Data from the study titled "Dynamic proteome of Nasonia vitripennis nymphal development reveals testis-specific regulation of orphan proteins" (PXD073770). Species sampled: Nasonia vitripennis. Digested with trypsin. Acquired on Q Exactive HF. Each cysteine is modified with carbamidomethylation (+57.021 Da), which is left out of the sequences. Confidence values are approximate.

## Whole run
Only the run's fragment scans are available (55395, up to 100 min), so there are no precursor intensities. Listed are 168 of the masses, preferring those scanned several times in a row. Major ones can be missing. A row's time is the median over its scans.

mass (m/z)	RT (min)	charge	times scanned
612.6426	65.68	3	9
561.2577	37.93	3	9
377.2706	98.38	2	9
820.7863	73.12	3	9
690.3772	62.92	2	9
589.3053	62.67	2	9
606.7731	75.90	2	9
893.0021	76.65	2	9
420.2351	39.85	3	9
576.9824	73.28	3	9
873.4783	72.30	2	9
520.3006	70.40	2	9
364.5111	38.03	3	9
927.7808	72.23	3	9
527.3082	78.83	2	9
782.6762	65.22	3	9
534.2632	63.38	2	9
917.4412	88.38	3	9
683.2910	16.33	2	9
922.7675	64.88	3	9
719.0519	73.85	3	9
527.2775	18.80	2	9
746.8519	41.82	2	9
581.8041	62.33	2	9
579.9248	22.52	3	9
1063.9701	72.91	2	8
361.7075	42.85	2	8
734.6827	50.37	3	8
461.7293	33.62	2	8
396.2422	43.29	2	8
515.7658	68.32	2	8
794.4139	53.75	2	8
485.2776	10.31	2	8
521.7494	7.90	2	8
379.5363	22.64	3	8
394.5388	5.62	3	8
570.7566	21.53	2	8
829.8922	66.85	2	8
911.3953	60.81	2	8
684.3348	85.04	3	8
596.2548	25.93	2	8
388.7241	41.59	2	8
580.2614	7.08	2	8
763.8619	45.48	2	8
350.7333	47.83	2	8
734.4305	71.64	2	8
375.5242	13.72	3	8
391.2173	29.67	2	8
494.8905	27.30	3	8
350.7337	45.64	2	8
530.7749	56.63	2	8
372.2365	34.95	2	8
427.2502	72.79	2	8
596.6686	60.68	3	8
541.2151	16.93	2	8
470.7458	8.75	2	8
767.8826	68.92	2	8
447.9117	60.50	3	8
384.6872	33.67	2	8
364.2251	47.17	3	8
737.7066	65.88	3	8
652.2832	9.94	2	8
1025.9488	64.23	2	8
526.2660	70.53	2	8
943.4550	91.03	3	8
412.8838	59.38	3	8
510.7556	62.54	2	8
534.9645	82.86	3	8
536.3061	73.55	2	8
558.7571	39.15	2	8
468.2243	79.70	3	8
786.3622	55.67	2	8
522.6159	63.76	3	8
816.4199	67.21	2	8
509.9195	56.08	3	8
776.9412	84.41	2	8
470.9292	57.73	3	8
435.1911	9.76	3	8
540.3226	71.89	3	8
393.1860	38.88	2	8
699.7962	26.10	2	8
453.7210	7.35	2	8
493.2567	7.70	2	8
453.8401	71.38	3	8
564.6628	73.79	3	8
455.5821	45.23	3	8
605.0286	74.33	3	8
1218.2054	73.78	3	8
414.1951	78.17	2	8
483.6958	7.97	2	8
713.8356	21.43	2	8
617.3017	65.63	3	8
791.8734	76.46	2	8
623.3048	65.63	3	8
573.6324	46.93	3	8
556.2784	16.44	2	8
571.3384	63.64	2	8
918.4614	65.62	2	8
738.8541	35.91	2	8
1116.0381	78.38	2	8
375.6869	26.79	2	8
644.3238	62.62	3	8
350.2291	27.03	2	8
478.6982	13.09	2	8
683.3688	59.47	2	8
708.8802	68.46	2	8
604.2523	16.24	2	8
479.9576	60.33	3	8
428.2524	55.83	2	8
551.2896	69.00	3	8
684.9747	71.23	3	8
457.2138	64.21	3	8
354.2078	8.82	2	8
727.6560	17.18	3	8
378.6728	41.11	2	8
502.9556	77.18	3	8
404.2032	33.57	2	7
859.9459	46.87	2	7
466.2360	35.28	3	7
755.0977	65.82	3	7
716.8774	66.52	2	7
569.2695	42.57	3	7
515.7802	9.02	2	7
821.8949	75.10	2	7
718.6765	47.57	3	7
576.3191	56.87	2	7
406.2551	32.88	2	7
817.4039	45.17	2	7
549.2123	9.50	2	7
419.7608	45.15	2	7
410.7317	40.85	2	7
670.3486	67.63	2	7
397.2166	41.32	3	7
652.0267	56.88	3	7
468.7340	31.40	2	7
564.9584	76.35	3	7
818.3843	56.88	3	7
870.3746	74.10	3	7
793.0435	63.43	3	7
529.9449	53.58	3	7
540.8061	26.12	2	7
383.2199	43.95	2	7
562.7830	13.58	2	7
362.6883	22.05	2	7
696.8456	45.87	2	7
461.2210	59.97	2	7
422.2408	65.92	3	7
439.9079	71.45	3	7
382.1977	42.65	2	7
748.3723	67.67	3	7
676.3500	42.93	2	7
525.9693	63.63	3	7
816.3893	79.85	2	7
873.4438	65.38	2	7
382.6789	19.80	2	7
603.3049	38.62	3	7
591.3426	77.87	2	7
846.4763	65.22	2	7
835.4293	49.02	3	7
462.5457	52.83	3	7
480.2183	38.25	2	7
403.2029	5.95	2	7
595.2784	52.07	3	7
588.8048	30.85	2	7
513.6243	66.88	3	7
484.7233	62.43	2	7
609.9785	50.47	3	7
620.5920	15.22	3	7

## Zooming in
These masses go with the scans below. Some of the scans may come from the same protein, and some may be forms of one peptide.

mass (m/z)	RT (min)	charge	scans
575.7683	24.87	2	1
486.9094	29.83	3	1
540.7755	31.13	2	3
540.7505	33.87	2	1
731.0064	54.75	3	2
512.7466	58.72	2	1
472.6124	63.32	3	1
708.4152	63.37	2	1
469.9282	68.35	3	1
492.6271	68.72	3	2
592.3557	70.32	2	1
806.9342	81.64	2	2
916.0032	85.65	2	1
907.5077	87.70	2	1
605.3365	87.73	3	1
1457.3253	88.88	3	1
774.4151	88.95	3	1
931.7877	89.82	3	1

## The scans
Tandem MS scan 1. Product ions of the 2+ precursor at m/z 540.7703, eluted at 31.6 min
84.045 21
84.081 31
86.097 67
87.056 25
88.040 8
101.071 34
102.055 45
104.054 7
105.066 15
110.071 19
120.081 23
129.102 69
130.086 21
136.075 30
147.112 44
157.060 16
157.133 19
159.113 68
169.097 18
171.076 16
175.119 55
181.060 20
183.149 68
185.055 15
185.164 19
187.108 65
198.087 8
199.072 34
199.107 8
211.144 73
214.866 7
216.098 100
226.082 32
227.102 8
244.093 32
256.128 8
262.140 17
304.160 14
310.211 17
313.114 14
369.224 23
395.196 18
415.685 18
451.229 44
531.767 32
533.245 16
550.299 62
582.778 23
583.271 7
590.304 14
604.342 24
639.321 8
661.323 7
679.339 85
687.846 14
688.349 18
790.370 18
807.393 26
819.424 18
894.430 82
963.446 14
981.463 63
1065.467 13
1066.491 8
Top hit: VSSQEVFER, probability 99%
Source protein: Ornithine aminotransferase (A0A7M7IW52)
Annotated peaks: y1 (175.119), y2 (304.160), y3 (451.229), y4 (550.299), y5 (679.339), y6 (807.393), y7 (894.430), y8 (981.463), b2 (187.108), y5-H2O (661.323), y6-NH3 (790.370), y6-H2O++ (395.196), y8-H2O (963.446), b2-H2O (169.097), b3-H2O (256.128), a2 (159.113), p-H2O++ (531.767), imm. E-H2O (84.045), imm. Q (101.071), imm. E (102.055), imm. F (120.081)

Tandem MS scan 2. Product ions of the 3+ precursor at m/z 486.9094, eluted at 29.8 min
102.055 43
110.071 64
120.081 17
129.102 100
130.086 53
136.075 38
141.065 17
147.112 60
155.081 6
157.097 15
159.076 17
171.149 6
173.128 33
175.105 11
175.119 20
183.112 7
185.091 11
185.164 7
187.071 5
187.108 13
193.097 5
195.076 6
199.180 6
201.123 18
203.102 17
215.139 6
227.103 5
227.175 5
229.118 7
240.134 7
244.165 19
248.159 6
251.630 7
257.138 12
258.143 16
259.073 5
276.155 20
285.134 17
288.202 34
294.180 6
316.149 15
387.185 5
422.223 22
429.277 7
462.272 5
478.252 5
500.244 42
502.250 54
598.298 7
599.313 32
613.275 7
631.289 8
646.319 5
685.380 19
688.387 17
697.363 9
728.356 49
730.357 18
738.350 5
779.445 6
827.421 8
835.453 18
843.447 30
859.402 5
Top hit: DRVEVEVEPEEK isolated at M+1, probability 90%; LTGETEDLVCPPK, probability 5%
Source protein: Staphylococcal nuclease domain-containing protein 1 (A0A7M7H6T8)
Annotated peaks, assuming the first: y1 (147.112), y2 (276.155), y3++ (203.102), y4 (502.250), y4++ (251.630), y5 (631.289), y5++ (316.149), y6 (730.357), y7 (859.402), b4 (500.244), b5 (599.313), b6 (728.356), b7 (827.421), y1-H2O (129.102), y1-NH3 (130.086), y2-H2O (258.143), y3-H2O (387.185), y5-H2O (613.275), imm. E (102.055)

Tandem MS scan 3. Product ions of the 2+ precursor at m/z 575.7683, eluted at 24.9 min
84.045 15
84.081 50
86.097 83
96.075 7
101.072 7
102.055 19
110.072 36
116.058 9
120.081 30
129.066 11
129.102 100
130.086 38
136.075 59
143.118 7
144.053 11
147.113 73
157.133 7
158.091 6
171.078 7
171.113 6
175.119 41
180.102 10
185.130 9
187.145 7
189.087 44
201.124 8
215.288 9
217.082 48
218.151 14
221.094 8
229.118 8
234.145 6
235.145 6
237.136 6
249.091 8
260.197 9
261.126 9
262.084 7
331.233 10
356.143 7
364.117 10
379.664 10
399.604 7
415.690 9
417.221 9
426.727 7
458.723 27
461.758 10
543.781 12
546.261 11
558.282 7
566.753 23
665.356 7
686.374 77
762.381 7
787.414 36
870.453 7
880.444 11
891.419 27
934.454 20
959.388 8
Top hit: SEM[Oxidation]TPEELAK, probability 99%
Source protein: Small nuclear ribonucleoprotein Sm D2 (100118225, A0A7M7LJZ8)
Annotated peaks: y1 (147.113), y2 (218.151), y3 (331.233), y6 (686.374), y7 (787.414), y8 (934.454), b2 (217.082), b3 (364.117), y1-H2O (129.102), y1-NH3 (130.086), y2-NH3 (201.124), y8-CH4SO (870.453), y8-H2O++ (458.723), a2 (189.087), p-H2O++ (566.753), internal-LA-CO (157.133), internal-LA (185.130), internal-M[Oxidation]T-CO (221.094), internal-M[Oxidation]T (249.091), internal-PEE (356.143), imm. E-H2O (84.045), imm. K-NH3 (84.081), imm. L/I (86.097), imm. E (102.055)

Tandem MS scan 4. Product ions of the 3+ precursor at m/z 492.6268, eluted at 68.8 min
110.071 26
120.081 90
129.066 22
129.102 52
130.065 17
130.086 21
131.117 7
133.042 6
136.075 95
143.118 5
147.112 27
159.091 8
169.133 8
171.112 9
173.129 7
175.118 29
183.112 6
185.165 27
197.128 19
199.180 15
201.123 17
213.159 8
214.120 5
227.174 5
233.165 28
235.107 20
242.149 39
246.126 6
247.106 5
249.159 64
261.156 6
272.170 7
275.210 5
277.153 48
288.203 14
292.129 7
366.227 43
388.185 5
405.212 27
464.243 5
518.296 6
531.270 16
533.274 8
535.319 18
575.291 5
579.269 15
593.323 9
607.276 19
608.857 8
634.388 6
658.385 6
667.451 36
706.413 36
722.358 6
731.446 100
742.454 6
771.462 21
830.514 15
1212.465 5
Top hit: GALQYLVPVLM[Oxidation]KK, probability 99%
Source protein: Importin N-terminal domain-containing protein (A0A7M7H719)
Annotated peaks: y1 (147.112), y2 (275.210), y5 (634.388), y6 (731.446), y6++ (366.227), y7 (830.514), b2 (129.066), b3 (242.149), b5 (533.274), y1-H2O (129.102), y1-NH3 (130.086), y3-NH3 (405.212), y4-NH3 (518.296), y6-CH4SO (667.451), imm. Y (136.075)

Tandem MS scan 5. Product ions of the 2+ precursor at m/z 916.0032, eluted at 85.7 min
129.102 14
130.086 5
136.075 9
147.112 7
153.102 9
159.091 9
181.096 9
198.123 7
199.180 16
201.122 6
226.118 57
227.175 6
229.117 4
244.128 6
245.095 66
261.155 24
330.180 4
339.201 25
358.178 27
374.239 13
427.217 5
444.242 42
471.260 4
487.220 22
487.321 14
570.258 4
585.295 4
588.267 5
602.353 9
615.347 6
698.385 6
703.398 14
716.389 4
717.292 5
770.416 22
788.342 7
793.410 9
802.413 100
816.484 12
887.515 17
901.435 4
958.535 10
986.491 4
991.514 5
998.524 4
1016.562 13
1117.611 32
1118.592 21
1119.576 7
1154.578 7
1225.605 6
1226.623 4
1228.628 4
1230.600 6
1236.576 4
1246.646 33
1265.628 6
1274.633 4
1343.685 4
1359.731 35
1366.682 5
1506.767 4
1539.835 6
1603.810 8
Top hit: LLPM[Oxidation]IETEALTDLLNK isolated at M+1, probability 99%
Source protein: Importin N-terminal domain-containing protein (A0A7M7H719)
Annotated peaks: y1 (147.112), y2 (261.155), y3 (374.239), y4 (487.321), y5 (602.353), y6 (703.398), y7 (816.484), y8 (887.515), y9 (1016.562), y10 (1117.611), y11 (1246.646), y12 (1359.731), y13 (1506.767), y14 (1603.810), y14++ (802.413), b2 (227.175), b4 (471.260), b11 (1228.628), b12 (1343.685), y1-H2O (129.102), y1-NH3 (130.086), y2-NH3 (244.128), y14-CH4SO++ (770.416), y14-H2O++ (793.410), a2 (199.180), internal-DL-CO (201.122), internal-DL (229.117), internal-PM[Oxidation] (245.095), internal-LPM[Oxidation] (358.178), internal-PM[Oxidation]IE (487.220), internal-PM[Oxidation]IET (588.267)

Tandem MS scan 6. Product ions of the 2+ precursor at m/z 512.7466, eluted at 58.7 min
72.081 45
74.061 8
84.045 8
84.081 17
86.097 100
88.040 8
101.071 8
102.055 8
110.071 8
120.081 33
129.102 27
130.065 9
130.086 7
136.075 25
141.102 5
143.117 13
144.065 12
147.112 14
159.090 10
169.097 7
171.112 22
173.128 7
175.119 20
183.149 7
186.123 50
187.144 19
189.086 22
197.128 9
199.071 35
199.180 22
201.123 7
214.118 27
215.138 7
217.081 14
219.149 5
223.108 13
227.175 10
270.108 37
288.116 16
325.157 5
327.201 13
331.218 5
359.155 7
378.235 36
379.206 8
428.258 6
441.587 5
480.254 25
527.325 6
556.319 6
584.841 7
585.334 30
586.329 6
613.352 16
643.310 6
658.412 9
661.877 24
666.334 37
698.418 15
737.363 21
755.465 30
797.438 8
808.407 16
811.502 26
Top hit: DTAAWTFGR, probability 99%
Source protein: Importin N-terminal domain-containing protein (A0A7M7H719)
Annotated peaks: y1 (175.119), y3 (379.206), y4 (480.254), y5 (666.334), y6 (737.363), y7 (808.407), b2 (217.081), b3 (288.116), b4 (359.155), y5-NH3++ (325.157), b2-H2O (199.071), b3-H2O (270.108), a1 (88.040), a2 (189.086), imm. T (74.061), imm. F (120.081), imm. W (159.090)

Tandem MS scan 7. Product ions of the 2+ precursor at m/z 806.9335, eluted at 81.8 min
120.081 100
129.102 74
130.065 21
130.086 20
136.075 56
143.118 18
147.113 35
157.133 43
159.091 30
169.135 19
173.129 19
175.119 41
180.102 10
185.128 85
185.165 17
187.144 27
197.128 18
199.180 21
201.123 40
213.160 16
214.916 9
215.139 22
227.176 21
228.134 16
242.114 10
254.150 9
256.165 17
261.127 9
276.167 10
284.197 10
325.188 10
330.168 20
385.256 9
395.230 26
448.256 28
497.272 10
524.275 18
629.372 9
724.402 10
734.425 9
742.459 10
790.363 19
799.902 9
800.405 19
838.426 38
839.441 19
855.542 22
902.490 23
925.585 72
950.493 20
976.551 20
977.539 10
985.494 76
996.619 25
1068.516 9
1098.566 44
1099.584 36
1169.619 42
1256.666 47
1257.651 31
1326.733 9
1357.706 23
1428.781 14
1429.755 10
Top hit: LAATSALFNSLEFTK, probability 99%
Source protein: Importin N-terminal domain-containing protein (A0A7M7H719)
Annotated peaks: y1 (147.113), y3 (395.230), y4 (524.275), y7 (838.426), y8 (985.494), y9 (1098.566), y10 (1169.619), y11 (1256.666), y12 (1357.706), b2 (185.128), b3 (256.165), y1-H2O (129.102), y1-NH3 (130.086), b6-H2O (497.272), a2 (157.133), internal-SLE (330.168), imm. F (120.081)

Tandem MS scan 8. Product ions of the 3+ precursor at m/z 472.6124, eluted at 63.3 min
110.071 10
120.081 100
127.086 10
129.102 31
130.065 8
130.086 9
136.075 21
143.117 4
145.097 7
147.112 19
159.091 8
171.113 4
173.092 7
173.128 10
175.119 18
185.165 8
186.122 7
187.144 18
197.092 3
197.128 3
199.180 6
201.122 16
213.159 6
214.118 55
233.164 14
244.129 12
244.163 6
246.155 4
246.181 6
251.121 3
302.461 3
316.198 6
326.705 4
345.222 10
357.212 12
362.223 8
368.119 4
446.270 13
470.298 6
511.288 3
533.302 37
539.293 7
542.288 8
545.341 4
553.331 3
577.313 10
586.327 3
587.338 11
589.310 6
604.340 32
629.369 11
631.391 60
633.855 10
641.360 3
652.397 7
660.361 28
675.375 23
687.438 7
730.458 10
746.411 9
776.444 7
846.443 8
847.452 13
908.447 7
Top hit: LSGVLVTAAASTVAR, probability 99%
Source protein: Importin N-terminal domain-containing protein (A0A7M7H719)
Annotated peaks: y1 (175.119), y2 (246.155), y3 (345.222), y4 (446.270), y5 (533.302), y6 (604.340), y7 (675.375), y8 (746.411), y9 (847.452), b2 (201.122), b4 (357.212), b5 (470.298), y6-H2O (586.327), b7-H2O (652.397), a2 (173.128), internal-AAA (214.118), internal-SGV (244.129)

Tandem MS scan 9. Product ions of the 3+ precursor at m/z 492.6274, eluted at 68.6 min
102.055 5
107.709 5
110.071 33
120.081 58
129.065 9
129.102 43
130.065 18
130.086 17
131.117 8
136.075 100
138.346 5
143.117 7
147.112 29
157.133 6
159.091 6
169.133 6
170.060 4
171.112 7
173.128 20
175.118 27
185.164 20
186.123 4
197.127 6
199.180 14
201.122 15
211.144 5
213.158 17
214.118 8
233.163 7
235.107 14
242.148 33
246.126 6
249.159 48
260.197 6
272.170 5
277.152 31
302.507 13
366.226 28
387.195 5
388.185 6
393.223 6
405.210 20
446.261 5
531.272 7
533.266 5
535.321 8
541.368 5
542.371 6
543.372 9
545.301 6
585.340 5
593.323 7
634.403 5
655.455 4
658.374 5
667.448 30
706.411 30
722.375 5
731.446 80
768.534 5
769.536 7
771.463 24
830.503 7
Same precursor as scan 4 and at about the same time. Recurring here: scan 4's b2, b3, b5, y1, y5, y6, y6++ and y7.
Top hit: GALQYLVPVLM[Oxidation]KK, probability 99%
Source protein: Importin N-terminal domain-containing protein (A0A7M7H719)
Annotated peaks: y1 (147.112), y4 (535.321), y5 (634.403), y6 (731.446), y6++ (366.226), y7 (830.503), b2 (129.065), b3 (242.148), b5 (533.266), y1-H2O (129.102), y1-NH3 (130.086), y3-NH3 (405.210), y6-CH4SO (667.448), internal-PVLM[Oxidation]K (585.340), imm. Y (136.075)

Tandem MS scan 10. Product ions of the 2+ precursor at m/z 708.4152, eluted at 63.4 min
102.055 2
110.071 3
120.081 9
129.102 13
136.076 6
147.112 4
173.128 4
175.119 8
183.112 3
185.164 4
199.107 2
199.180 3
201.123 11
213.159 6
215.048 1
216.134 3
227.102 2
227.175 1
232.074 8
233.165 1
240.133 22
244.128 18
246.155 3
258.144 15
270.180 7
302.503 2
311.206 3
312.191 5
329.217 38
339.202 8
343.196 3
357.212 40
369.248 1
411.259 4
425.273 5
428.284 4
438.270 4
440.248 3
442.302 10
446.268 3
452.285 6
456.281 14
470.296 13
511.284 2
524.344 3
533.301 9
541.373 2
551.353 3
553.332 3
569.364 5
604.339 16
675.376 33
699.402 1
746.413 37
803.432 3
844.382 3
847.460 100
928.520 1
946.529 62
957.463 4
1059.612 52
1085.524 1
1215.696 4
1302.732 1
The same neutral mass as scan 8, at another charge and at about the same time. Shared peaks include scan 8's y1, y2, y4, y5, y6, y7, y8 and y9.
Top hit: LSGVLVTAAASTVAR, probability 99%
Source protein: Importin N-terminal domain-containing protein (A0A7M7H719)
Annotated peaks: y1 (175.119), y2 (246.155), y4 (446.268), y5 (533.301), y6 (604.339), y7 (675.376), y8 (746.413), y9 (847.460), y10 (946.529), y11 (1059.612), y13 (1215.696), y14 (1302.732), b2 (201.123), b3 (258.144), b4 (357.212), b5 (470.296), b6 (569.364), y10-H2O (928.520), b2-H2O (183.112), b3-H2O (240.133), b4-H2O (339.202), b5-H2O (452.285), b6-H2O (551.353), a2 (173.128), a4 (329.217), a5 (442.302), p-H2O++ (699.402), internal-VL-CO (185.164), internal-VL (213.159), internal-SGV (244.128), internal-GVL (270.180), internal-VTAA (343.196), internal-GVLV (369.248)

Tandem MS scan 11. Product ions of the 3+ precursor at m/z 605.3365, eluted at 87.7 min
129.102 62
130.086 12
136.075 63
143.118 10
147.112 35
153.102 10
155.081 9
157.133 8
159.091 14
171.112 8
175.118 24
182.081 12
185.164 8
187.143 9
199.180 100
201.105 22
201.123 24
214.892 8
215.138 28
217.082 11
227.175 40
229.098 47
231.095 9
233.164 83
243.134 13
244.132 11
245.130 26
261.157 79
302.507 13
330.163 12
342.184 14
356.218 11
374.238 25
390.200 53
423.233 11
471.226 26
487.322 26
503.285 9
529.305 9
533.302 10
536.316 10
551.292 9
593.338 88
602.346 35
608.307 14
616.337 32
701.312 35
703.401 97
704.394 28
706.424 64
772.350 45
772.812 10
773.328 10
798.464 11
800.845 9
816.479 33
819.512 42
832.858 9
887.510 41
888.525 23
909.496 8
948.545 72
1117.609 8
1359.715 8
Top hit: LLPMIETEALTDLLNK, probability 99%
Source protein: Importin N-terminal domain-containing protein (A0A7M7H719)
Annotated peaks: y1 (147.112), y2 (261.157), y3 (374.238), y4 (487.322), y5 (602.346), y6 (703.401), y7 (816.479), y8 (887.510), y10 (1117.609), y12 (1359.715), b2 (227.175), y1-H2O (129.102), y1-NH3 (130.086), y2-NH3 (244.132), y7-H2O (798.464), a2 (199.180), internal-LTD (330.163), internal-LPM (342.184), internal-PMIE (471.226), internal-PMIETE (701.312)
Further peaks fit a co-eluting peptide: FLELLGITFR (2+), giving y1 (175.118), b3 (390.200), y3 (423.233), b4 (503.285), y4 (536.316), y5 (593.338), y6 (706.424), y8 (948.545)

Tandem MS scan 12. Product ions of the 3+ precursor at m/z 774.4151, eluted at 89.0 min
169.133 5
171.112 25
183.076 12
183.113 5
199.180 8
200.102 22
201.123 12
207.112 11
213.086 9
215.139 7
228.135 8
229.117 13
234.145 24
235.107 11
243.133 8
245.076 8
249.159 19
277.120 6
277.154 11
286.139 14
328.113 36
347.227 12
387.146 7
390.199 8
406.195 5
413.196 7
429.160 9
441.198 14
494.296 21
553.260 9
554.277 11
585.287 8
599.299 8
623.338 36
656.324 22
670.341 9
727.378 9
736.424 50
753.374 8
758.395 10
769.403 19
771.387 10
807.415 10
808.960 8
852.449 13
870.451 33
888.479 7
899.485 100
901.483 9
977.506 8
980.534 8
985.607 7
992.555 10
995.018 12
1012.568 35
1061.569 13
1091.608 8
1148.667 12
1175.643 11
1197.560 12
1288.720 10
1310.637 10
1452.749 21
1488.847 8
Top hit: AQYNDLQSLLCATLQSVLRK, probability 90%
Source protein: Importin N-terminal domain-containing protein (A0A7M7H719)
Annotated peaks: y10 (1175.643), y11 (1288.720), y13 (1488.847), y14++ (808.960), y18++ (1061.569), b2 (200.102), y13-NH3++ (736.424), b2-NH3 (183.076)
Further peaks fit a co-eluting peptide: AVVGEEALTPDDLLYLEFLSK (3+), giving b2 (171.112), y2 (234.145), y3 (347.227), y4 (494.296), b6 (585.287), y5 (623.338), b7 (656.324), b8 (769.403), b9 (870.451), y7 (899.485), y8 (1012.568), b12 (1197.560), b13 (1310.637), y12 (1452.749)

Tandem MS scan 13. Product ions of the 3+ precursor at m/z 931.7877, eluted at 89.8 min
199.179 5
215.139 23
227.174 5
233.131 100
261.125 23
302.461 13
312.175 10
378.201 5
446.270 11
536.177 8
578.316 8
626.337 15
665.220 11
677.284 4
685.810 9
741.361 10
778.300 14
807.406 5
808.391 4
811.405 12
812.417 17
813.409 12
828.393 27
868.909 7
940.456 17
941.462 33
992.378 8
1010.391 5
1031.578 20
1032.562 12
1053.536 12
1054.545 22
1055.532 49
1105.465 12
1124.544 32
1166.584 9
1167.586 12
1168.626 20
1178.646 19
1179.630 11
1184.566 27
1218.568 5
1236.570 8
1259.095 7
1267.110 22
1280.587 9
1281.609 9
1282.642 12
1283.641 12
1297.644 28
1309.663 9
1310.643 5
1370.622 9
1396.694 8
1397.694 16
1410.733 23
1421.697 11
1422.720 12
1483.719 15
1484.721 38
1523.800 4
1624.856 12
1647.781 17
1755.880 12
Top hit: M[Oxidation]IPYCDEIMTLLLENLSDNTVHR, probability 90%
Source protein: Importin N-terminal domain-containing protein (A0A7M7H719)
Annotated peaks: y2 (312.175), y5 (626.337), y6 (741.361), y7 (828.393), y8 (941.462), y9 (1055.532), y10 (1184.566), y11 (1297.644), y12 (1410.733), y13 (1523.800), y14 (1624.856), y15 (1755.880), y20++ (1218.568), y21++ (1267.110), b2 (261.125), b6-H2O (778.300), b9-CH4SO (1105.465), a2 (233.131), internal-LL-CO (199.179), internal-TL (215.139), internal-LL (227.174), internal-PYCD (536.177), internal-PYCDE (665.220)

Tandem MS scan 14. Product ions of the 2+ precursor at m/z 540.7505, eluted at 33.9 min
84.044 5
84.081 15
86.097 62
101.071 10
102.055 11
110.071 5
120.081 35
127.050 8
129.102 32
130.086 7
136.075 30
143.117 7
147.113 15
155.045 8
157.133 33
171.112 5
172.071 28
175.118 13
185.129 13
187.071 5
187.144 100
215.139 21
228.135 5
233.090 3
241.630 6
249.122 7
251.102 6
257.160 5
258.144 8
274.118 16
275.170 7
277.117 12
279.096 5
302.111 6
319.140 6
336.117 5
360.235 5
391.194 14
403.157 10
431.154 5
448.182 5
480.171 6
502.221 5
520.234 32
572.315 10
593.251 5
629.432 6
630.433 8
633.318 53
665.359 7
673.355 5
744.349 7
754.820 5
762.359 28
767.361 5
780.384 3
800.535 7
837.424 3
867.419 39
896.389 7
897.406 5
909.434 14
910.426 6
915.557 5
Top hit: GNFEIESER, probability 99%
Source protein: Importin N-terminal domain-containing protein (A0A7M7H719)
Annotated peaks: y1 (175.118), y3 (391.194), y4 (520.234), y5 (633.318), y6 (762.359), y7 (909.434), b2 (172.071), b3 (319.140), b4 (448.182), y4-H2O (502.221), y6-H2O (744.349), b2-NH3 (155.045), b3-NH3 (302.111), b4-NH3 (431.154), imm. E-H2O (84.044), imm. L/I (86.097), imm. E (102.055), imm. F (120.081)

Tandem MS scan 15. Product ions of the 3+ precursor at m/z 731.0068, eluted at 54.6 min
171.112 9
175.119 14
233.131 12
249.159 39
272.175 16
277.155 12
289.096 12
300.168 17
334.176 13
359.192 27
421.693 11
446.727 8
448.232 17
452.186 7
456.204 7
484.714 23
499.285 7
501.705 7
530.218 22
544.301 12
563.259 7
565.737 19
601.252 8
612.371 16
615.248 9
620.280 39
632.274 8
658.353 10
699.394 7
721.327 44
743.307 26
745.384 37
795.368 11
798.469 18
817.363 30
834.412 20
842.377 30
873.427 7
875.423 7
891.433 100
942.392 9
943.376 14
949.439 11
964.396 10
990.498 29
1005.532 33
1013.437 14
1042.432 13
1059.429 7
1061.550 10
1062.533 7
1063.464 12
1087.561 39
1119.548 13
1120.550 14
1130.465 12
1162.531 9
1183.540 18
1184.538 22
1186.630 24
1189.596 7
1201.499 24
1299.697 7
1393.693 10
Top hit: NHAEYQVCGAAVGLTGDICR, probability 99%
Source protein: Importin N-terminal domain-containing protein (A0A7M7H719)
Annotated peaks: y1 (175.119), y3 (448.232), y4 (563.259), y5 (620.280), y6 (721.327), y7 (834.412), y8 (891.433), y9 (990.498), y12 (1189.596), b4 (452.186), b5 (615.248), b6 (743.307), b7 (842.377), b7++ (421.693), b8++ (501.705), b9 (1059.429), b9++ (530.218), b10 (1130.465), b10++ (565.737), b11 (1201.499), b11++ (601.252), y8-H2O (873.427), internal-AV (171.112), internal-CGA (289.096)
Further peaks fit a co-eluting peptide: KQEIISVSSDVLFSNGKPDK (3+), giving y3 (359.192), b4 (499.285), b5 (612.371), y6 (658.353), y7 (745.384), b7 (798.469), y9 (1005.532), b10 (1087.561), b11 (1186.630), y13 (1393.693)

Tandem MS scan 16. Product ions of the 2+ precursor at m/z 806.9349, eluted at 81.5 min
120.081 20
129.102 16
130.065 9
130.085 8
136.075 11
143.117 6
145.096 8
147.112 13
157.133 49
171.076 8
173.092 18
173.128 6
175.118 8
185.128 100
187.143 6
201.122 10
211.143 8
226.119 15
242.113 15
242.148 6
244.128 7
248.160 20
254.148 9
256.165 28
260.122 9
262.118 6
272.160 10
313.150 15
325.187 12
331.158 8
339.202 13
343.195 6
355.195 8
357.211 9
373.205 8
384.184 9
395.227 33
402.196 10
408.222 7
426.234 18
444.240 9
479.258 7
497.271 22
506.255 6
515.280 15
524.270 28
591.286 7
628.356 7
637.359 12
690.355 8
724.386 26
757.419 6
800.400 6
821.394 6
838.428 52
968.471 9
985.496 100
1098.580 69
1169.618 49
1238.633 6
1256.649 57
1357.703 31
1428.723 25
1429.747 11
Same precursor as scan 7 and at about the same time. The peaks in common include that scan's y3, y4, y7, y8, y9, y10, y11 and y12.
Top hit: LAATSALFNSLEFTK, probability 99%
Source protein: Importin N-terminal domain-containing protein (A0A7M7H719)
Annotated peaks: y1 (147.112), y2 (248.160), y3 (395.227), y4 (524.270), y5 (637.359), y6 (724.386), y7 (838.428), y8 (985.496), y9 (1098.580), y10 (1169.618), y11 (1256.649), y12 (1357.703), y13 (1428.723), b2 (185.128), b3 (256.165), b4 (357.211), b5 (444.240), b6 (515.280), y1-H2O (129.102), y1-NH3 (130.085), y4-H2O (506.255), y7-NH3 (821.394), y8-NH3 (968.471), y11-H2O (1238.633), b4-H2O (339.202), b5-H2O (426.234), b6-H2O (497.271), b8-H2O (757.419), a2 (157.133), internal-AT-CO (145.096), internal-AT (173.092), internal-SL-CO (173.128), internal-SL (201.122), internal-AAT-H2O (226.119), internal-ATS-H2O (242.113), internal-AAT (244.128), internal-SAL-H2O (254.148), internal-ATS (260.122), internal-FN (262.118), internal-SAL (272.160), internal-AATS (331.158), internal-TSAL (373.205), imm. F (120.081)

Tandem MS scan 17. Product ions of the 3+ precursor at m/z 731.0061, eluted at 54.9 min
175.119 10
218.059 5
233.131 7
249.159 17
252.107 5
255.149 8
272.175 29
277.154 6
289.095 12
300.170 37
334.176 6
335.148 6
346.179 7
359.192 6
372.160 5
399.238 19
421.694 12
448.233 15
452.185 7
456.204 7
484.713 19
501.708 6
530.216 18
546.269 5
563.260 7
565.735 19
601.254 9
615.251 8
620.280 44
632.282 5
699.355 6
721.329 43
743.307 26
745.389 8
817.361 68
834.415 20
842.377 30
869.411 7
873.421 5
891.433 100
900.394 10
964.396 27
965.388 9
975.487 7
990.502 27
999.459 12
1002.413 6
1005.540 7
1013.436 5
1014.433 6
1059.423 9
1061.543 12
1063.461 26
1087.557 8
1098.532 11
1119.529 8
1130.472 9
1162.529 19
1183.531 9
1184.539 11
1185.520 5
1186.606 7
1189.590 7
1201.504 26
Same precursor as scan 15 and at about the same time. The peaks in common include scan 15's y3, y4, y5, y6, y7, y8, y9 and y12.
Top hit: NHAEYQVCGAAVGLTGDICR, probability 99%
Source protein: Importin N-terminal domain-containing protein (A0A7M7H719)
Annotated peaks: y1 (175.119), y2 (335.148), y3 (448.233), y4 (563.260), y5 (620.280), y6 (721.329), y7 (834.415), y8 (891.433), y9 (990.502), y10 (1061.543), y12 (1189.590), b2 (252.107), b4 (452.185), b5 (615.251), b6 (743.307), b6++ (372.160), b7 (842.377), b7++ (421.694), b8 (1002.413), b8++ (501.708), b9 (1059.423), b9++ (530.216), b10 (1130.472), b10++ (565.735), b11 (1201.504), b11++ (601.254), y8-H2O (873.421), internal-CG (218.059), internal-CGA (289.095)
Further peaks fit a co-eluting peptide: WLVVM[Oxidation]PQQECR (2+), giving b2 (300.170), b3 (399.238), y6 (817.361), y7 (964.396), y8 (1063.461), y9 (1162.529)

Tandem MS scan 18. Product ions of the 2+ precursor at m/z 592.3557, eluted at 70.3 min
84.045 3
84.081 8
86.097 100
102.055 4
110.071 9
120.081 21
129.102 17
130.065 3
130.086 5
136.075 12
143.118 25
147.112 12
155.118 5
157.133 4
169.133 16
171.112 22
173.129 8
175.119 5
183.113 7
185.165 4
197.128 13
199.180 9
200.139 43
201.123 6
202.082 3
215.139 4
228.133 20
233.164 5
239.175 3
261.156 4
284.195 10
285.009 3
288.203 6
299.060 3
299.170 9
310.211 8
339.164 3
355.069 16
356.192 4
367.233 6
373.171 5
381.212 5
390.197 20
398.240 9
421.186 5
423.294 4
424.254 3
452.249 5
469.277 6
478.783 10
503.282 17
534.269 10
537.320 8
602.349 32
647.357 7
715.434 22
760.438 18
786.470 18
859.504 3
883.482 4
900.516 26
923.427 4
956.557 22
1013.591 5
Top hit: GLLNAIVINEK, probability 99%
Source protein: Ornithine aminotransferase (A0A7M7IW52)
Annotated peaks: y1 (147.112), y3 (390.197), y4 (503.282), y5 (602.349), y6 (715.434), y7 (786.470), y8 (900.516), y9 (1013.591), b2 (171.112), b3 (284.195), b4 (398.240), b5 (469.277), y1-H2O (129.102), y1-NH3 (130.086), y3-NH3 (373.171), y8-NH3 (883.482), b4-NH3 (381.212), b5-NH3 (452.249), a2 (143.118), internal-LNA (299.170), imm. E-H2O (84.045), imm. K-NH3 (84.081), imm. L/I (86.097), imm. E (102.055)
Further peaks fit a co-eluting peptide: NIPVLILCNK (2+), giving b2 (228.133), y2 (261.156), y3 (421.186), b4 (424.254), y4 (534.269), y5 (647.357), y6 (760.438), y7 (859.504), y8 (956.557)

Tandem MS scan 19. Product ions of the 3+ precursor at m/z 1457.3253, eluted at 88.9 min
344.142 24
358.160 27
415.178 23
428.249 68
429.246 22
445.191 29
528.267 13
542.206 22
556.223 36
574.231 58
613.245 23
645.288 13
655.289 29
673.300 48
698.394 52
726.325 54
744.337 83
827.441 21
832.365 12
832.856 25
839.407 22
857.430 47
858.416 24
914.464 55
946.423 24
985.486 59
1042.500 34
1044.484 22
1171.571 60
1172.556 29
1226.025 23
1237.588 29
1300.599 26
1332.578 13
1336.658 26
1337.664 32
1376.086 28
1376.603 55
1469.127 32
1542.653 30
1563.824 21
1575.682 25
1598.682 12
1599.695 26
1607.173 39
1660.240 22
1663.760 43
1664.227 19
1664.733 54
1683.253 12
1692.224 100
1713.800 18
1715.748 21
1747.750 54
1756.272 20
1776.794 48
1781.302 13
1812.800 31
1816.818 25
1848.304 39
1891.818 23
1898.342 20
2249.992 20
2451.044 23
Top hit: SEIDEVALQGIEFWSNVSDEEVDLSM[Oxidation]EEGEASEGGRPPSK isolated at M+2, probability 99%
Source protein: Importin N-terminal domain-containing protein (A0A7M7H719)
Annotated peaks: y4 (428.249), y7 (698.394), y8 (827.441), y9 (914.464), y12 (1171.571), y13 (1300.599), y16++ (832.365), y17 (1776.794), y18 (1891.818), y18++ (946.423), y23 (2451.044), y23++ (1226.025), y25++ (1332.578), y26++ (1376.086), y27++ (1469.127), y28++ (1542.653), y29++ (1607.173), y30++ (1663.760), y31++ (1692.224), y32++ (1756.272), y33++ (1812.800), y34++ (1848.304), b4 (445.191), b5 (574.231), b6 (673.300), b7 (744.337), b8 (857.430), b9 (985.486), b10 (1042.500), y29-NH3++ (1598.682), y31-CH4SO++ (1660.240), y31-H2O++ (1683.253), y32-NH3++ (1747.750), b5-H2O (556.223), b6-H2O (655.289), b7-H2O (726.325), b8-H2O (839.407), internal-DEV (344.142), internal-EID (358.160), internal-DEVA (415.178)

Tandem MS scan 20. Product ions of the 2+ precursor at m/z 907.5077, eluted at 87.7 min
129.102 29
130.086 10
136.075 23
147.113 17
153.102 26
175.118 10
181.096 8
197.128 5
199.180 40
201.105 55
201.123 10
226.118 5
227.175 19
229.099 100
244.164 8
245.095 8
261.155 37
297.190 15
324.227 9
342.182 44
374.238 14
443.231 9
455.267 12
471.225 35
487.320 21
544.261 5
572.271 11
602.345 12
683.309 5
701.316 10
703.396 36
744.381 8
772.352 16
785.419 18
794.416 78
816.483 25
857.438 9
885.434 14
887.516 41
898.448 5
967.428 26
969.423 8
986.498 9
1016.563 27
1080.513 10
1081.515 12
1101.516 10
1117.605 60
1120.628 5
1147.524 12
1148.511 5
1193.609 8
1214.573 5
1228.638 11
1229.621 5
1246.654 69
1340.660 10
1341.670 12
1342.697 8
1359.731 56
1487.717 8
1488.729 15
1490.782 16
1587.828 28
The same neutral mass as scan 11, in a different charge state and at about the same time. Recurring here: that scan's y3, y4, y5, y6, y7, y8, y10 and y12.
Top hit: LLPMIETEALTDLLNK, probability 90%
Source protein: Importin N-terminal domain-containing protein (A0A7M7H719)
Annotated peaks: y1 (147.113), y2 (261.155), y3 (374.238), y4 (487.320), y5 (602.345), y6 (703.396), y7 (816.483), y8 (887.516), y9 (1016.563), y10 (1117.605), y11 (1246.654), y12 (1359.731), y13 (1490.782), y14 (1587.828), y14++ (794.416), b2 (227.175), b3 (324.227), b4 (455.267), y1-H2O (129.102), y1-NH3 (130.086), y11-H2O (1228.638), y11-NH3 (1229.621), y12-NH3 (1342.697), y14-H2O++ (785.419), a2 (199.180), internal-PM-CO (201.105), internal-PM (229.099), internal-LPM (342.182), internal-PMIE (471.225), internal-PMIET (572.271), internal-PMIETE (701.316)

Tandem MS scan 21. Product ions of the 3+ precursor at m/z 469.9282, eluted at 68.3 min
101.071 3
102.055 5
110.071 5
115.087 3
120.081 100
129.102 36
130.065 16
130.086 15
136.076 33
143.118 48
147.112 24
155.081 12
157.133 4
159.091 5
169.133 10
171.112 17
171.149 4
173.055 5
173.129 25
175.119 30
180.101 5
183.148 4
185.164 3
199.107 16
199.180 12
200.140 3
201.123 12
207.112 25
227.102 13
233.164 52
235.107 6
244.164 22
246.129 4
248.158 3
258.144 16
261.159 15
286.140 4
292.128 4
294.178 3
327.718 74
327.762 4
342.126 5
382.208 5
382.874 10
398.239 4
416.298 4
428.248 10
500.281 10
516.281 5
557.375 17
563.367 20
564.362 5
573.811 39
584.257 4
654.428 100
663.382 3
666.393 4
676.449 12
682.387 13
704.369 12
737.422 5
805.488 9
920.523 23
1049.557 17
Top hit: no peptide assigned
Part of the spectrum fits: IFPEDEIFLKR (3+), giving y1 (175.119), b2 (261.159), y3 (416.298), y4 (563.367), y5 (676.449), y6 (805.488), y7 (920.523), y8 (1049.557)

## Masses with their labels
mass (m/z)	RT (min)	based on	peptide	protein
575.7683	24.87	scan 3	SEM[Oxidation]TPEELAK	Small nuclear ribonucleoprotein Sm D2 (A0A7M7LJZ8)
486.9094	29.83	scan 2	DRVEVEVEPEEK isolated at M+1	Staphylococcal nuclease domain-containing protein 1 (A0A7M7H6T8)
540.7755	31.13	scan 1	VSSQEVFER	Ornithine aminotransferase (A0A7M7IW52)
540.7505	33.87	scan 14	GNFEIESER	Importin N-terminal domain-containing protein (A0A7M7H719)
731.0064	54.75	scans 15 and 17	NHAEYQVCGAAVGLTGDICR	Importin N-terminal domain-containing protein (A0A7M7H719)
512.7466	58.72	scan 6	DTAAWTFGR	Importin N-terminal domain-containing protein (A0A7M7H719)
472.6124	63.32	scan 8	LSGVLVTAAASTVAR	Importin N-terminal domain-containing protein (A0A7M7H719)
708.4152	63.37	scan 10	LSGVLVTAAASTVAR	Importin N-terminal domain-containing protein (A0A7M7H719)
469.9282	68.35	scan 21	no label	-
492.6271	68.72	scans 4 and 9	GALQYLVPVLM[Oxidation]KK	Importin N-terminal domain-containing protein (A0A7M7H719)
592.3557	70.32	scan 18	GLLNAIVINEK	Ornithine aminotransferase (A0A7M7IW52)
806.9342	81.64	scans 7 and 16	LAATSALFNSLEFTK	Importin N-terminal domain-containing protein (A0A7M7H719)
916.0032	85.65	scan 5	LLPM[Oxidation]IETEALTDLLNK isolated at M+1	Importin N-terminal domain-containing protein (A0A7M7H719)
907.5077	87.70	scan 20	LLPMIETEALTDLLNK	Importin N-terminal domain-containing protein (A0A7M7H719)
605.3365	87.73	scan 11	LLPMIETEALTDLLNK	Importin N-terminal domain-containing protein (A0A7M7H719)
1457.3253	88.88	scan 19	SEIDEVALQGIEFWSNVSDEEVDLSM[Oxidation]EEGEASEGGRPPSK isolated at M+2	Importin N-terminal domain-containing protein (A0A7M7H719)
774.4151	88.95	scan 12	AQYNDLQSLLCATLQSVLRK	Importin N-terminal domain-containing protein (A0A7M7H719)
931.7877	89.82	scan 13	M[Oxidation]IPYCDEIMTLLLENLSDNTVHR	Importin N-terminal domain-containing protein (A0A7M7H719)

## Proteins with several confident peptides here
- Scans 1 and 18: 2 peptides of Ornithine aminotransferase (A0A7M7IW52). These scans cover residues 37-45 and 374-384 of its 438 residues.
- Scans 4, 5, 6, 7, 8, 9, 10, 11, 12, 13, 14, 15, 16, 17, 19 and 20: 10 peptides of Importin N-terminal domain-containing protein (A0A7M7H719). These scans cover residues 45-59, 197-220, 275-314, 322-334, 431-439, 580-599, 666-685, 691-713 and 839-854 of its 887 residues.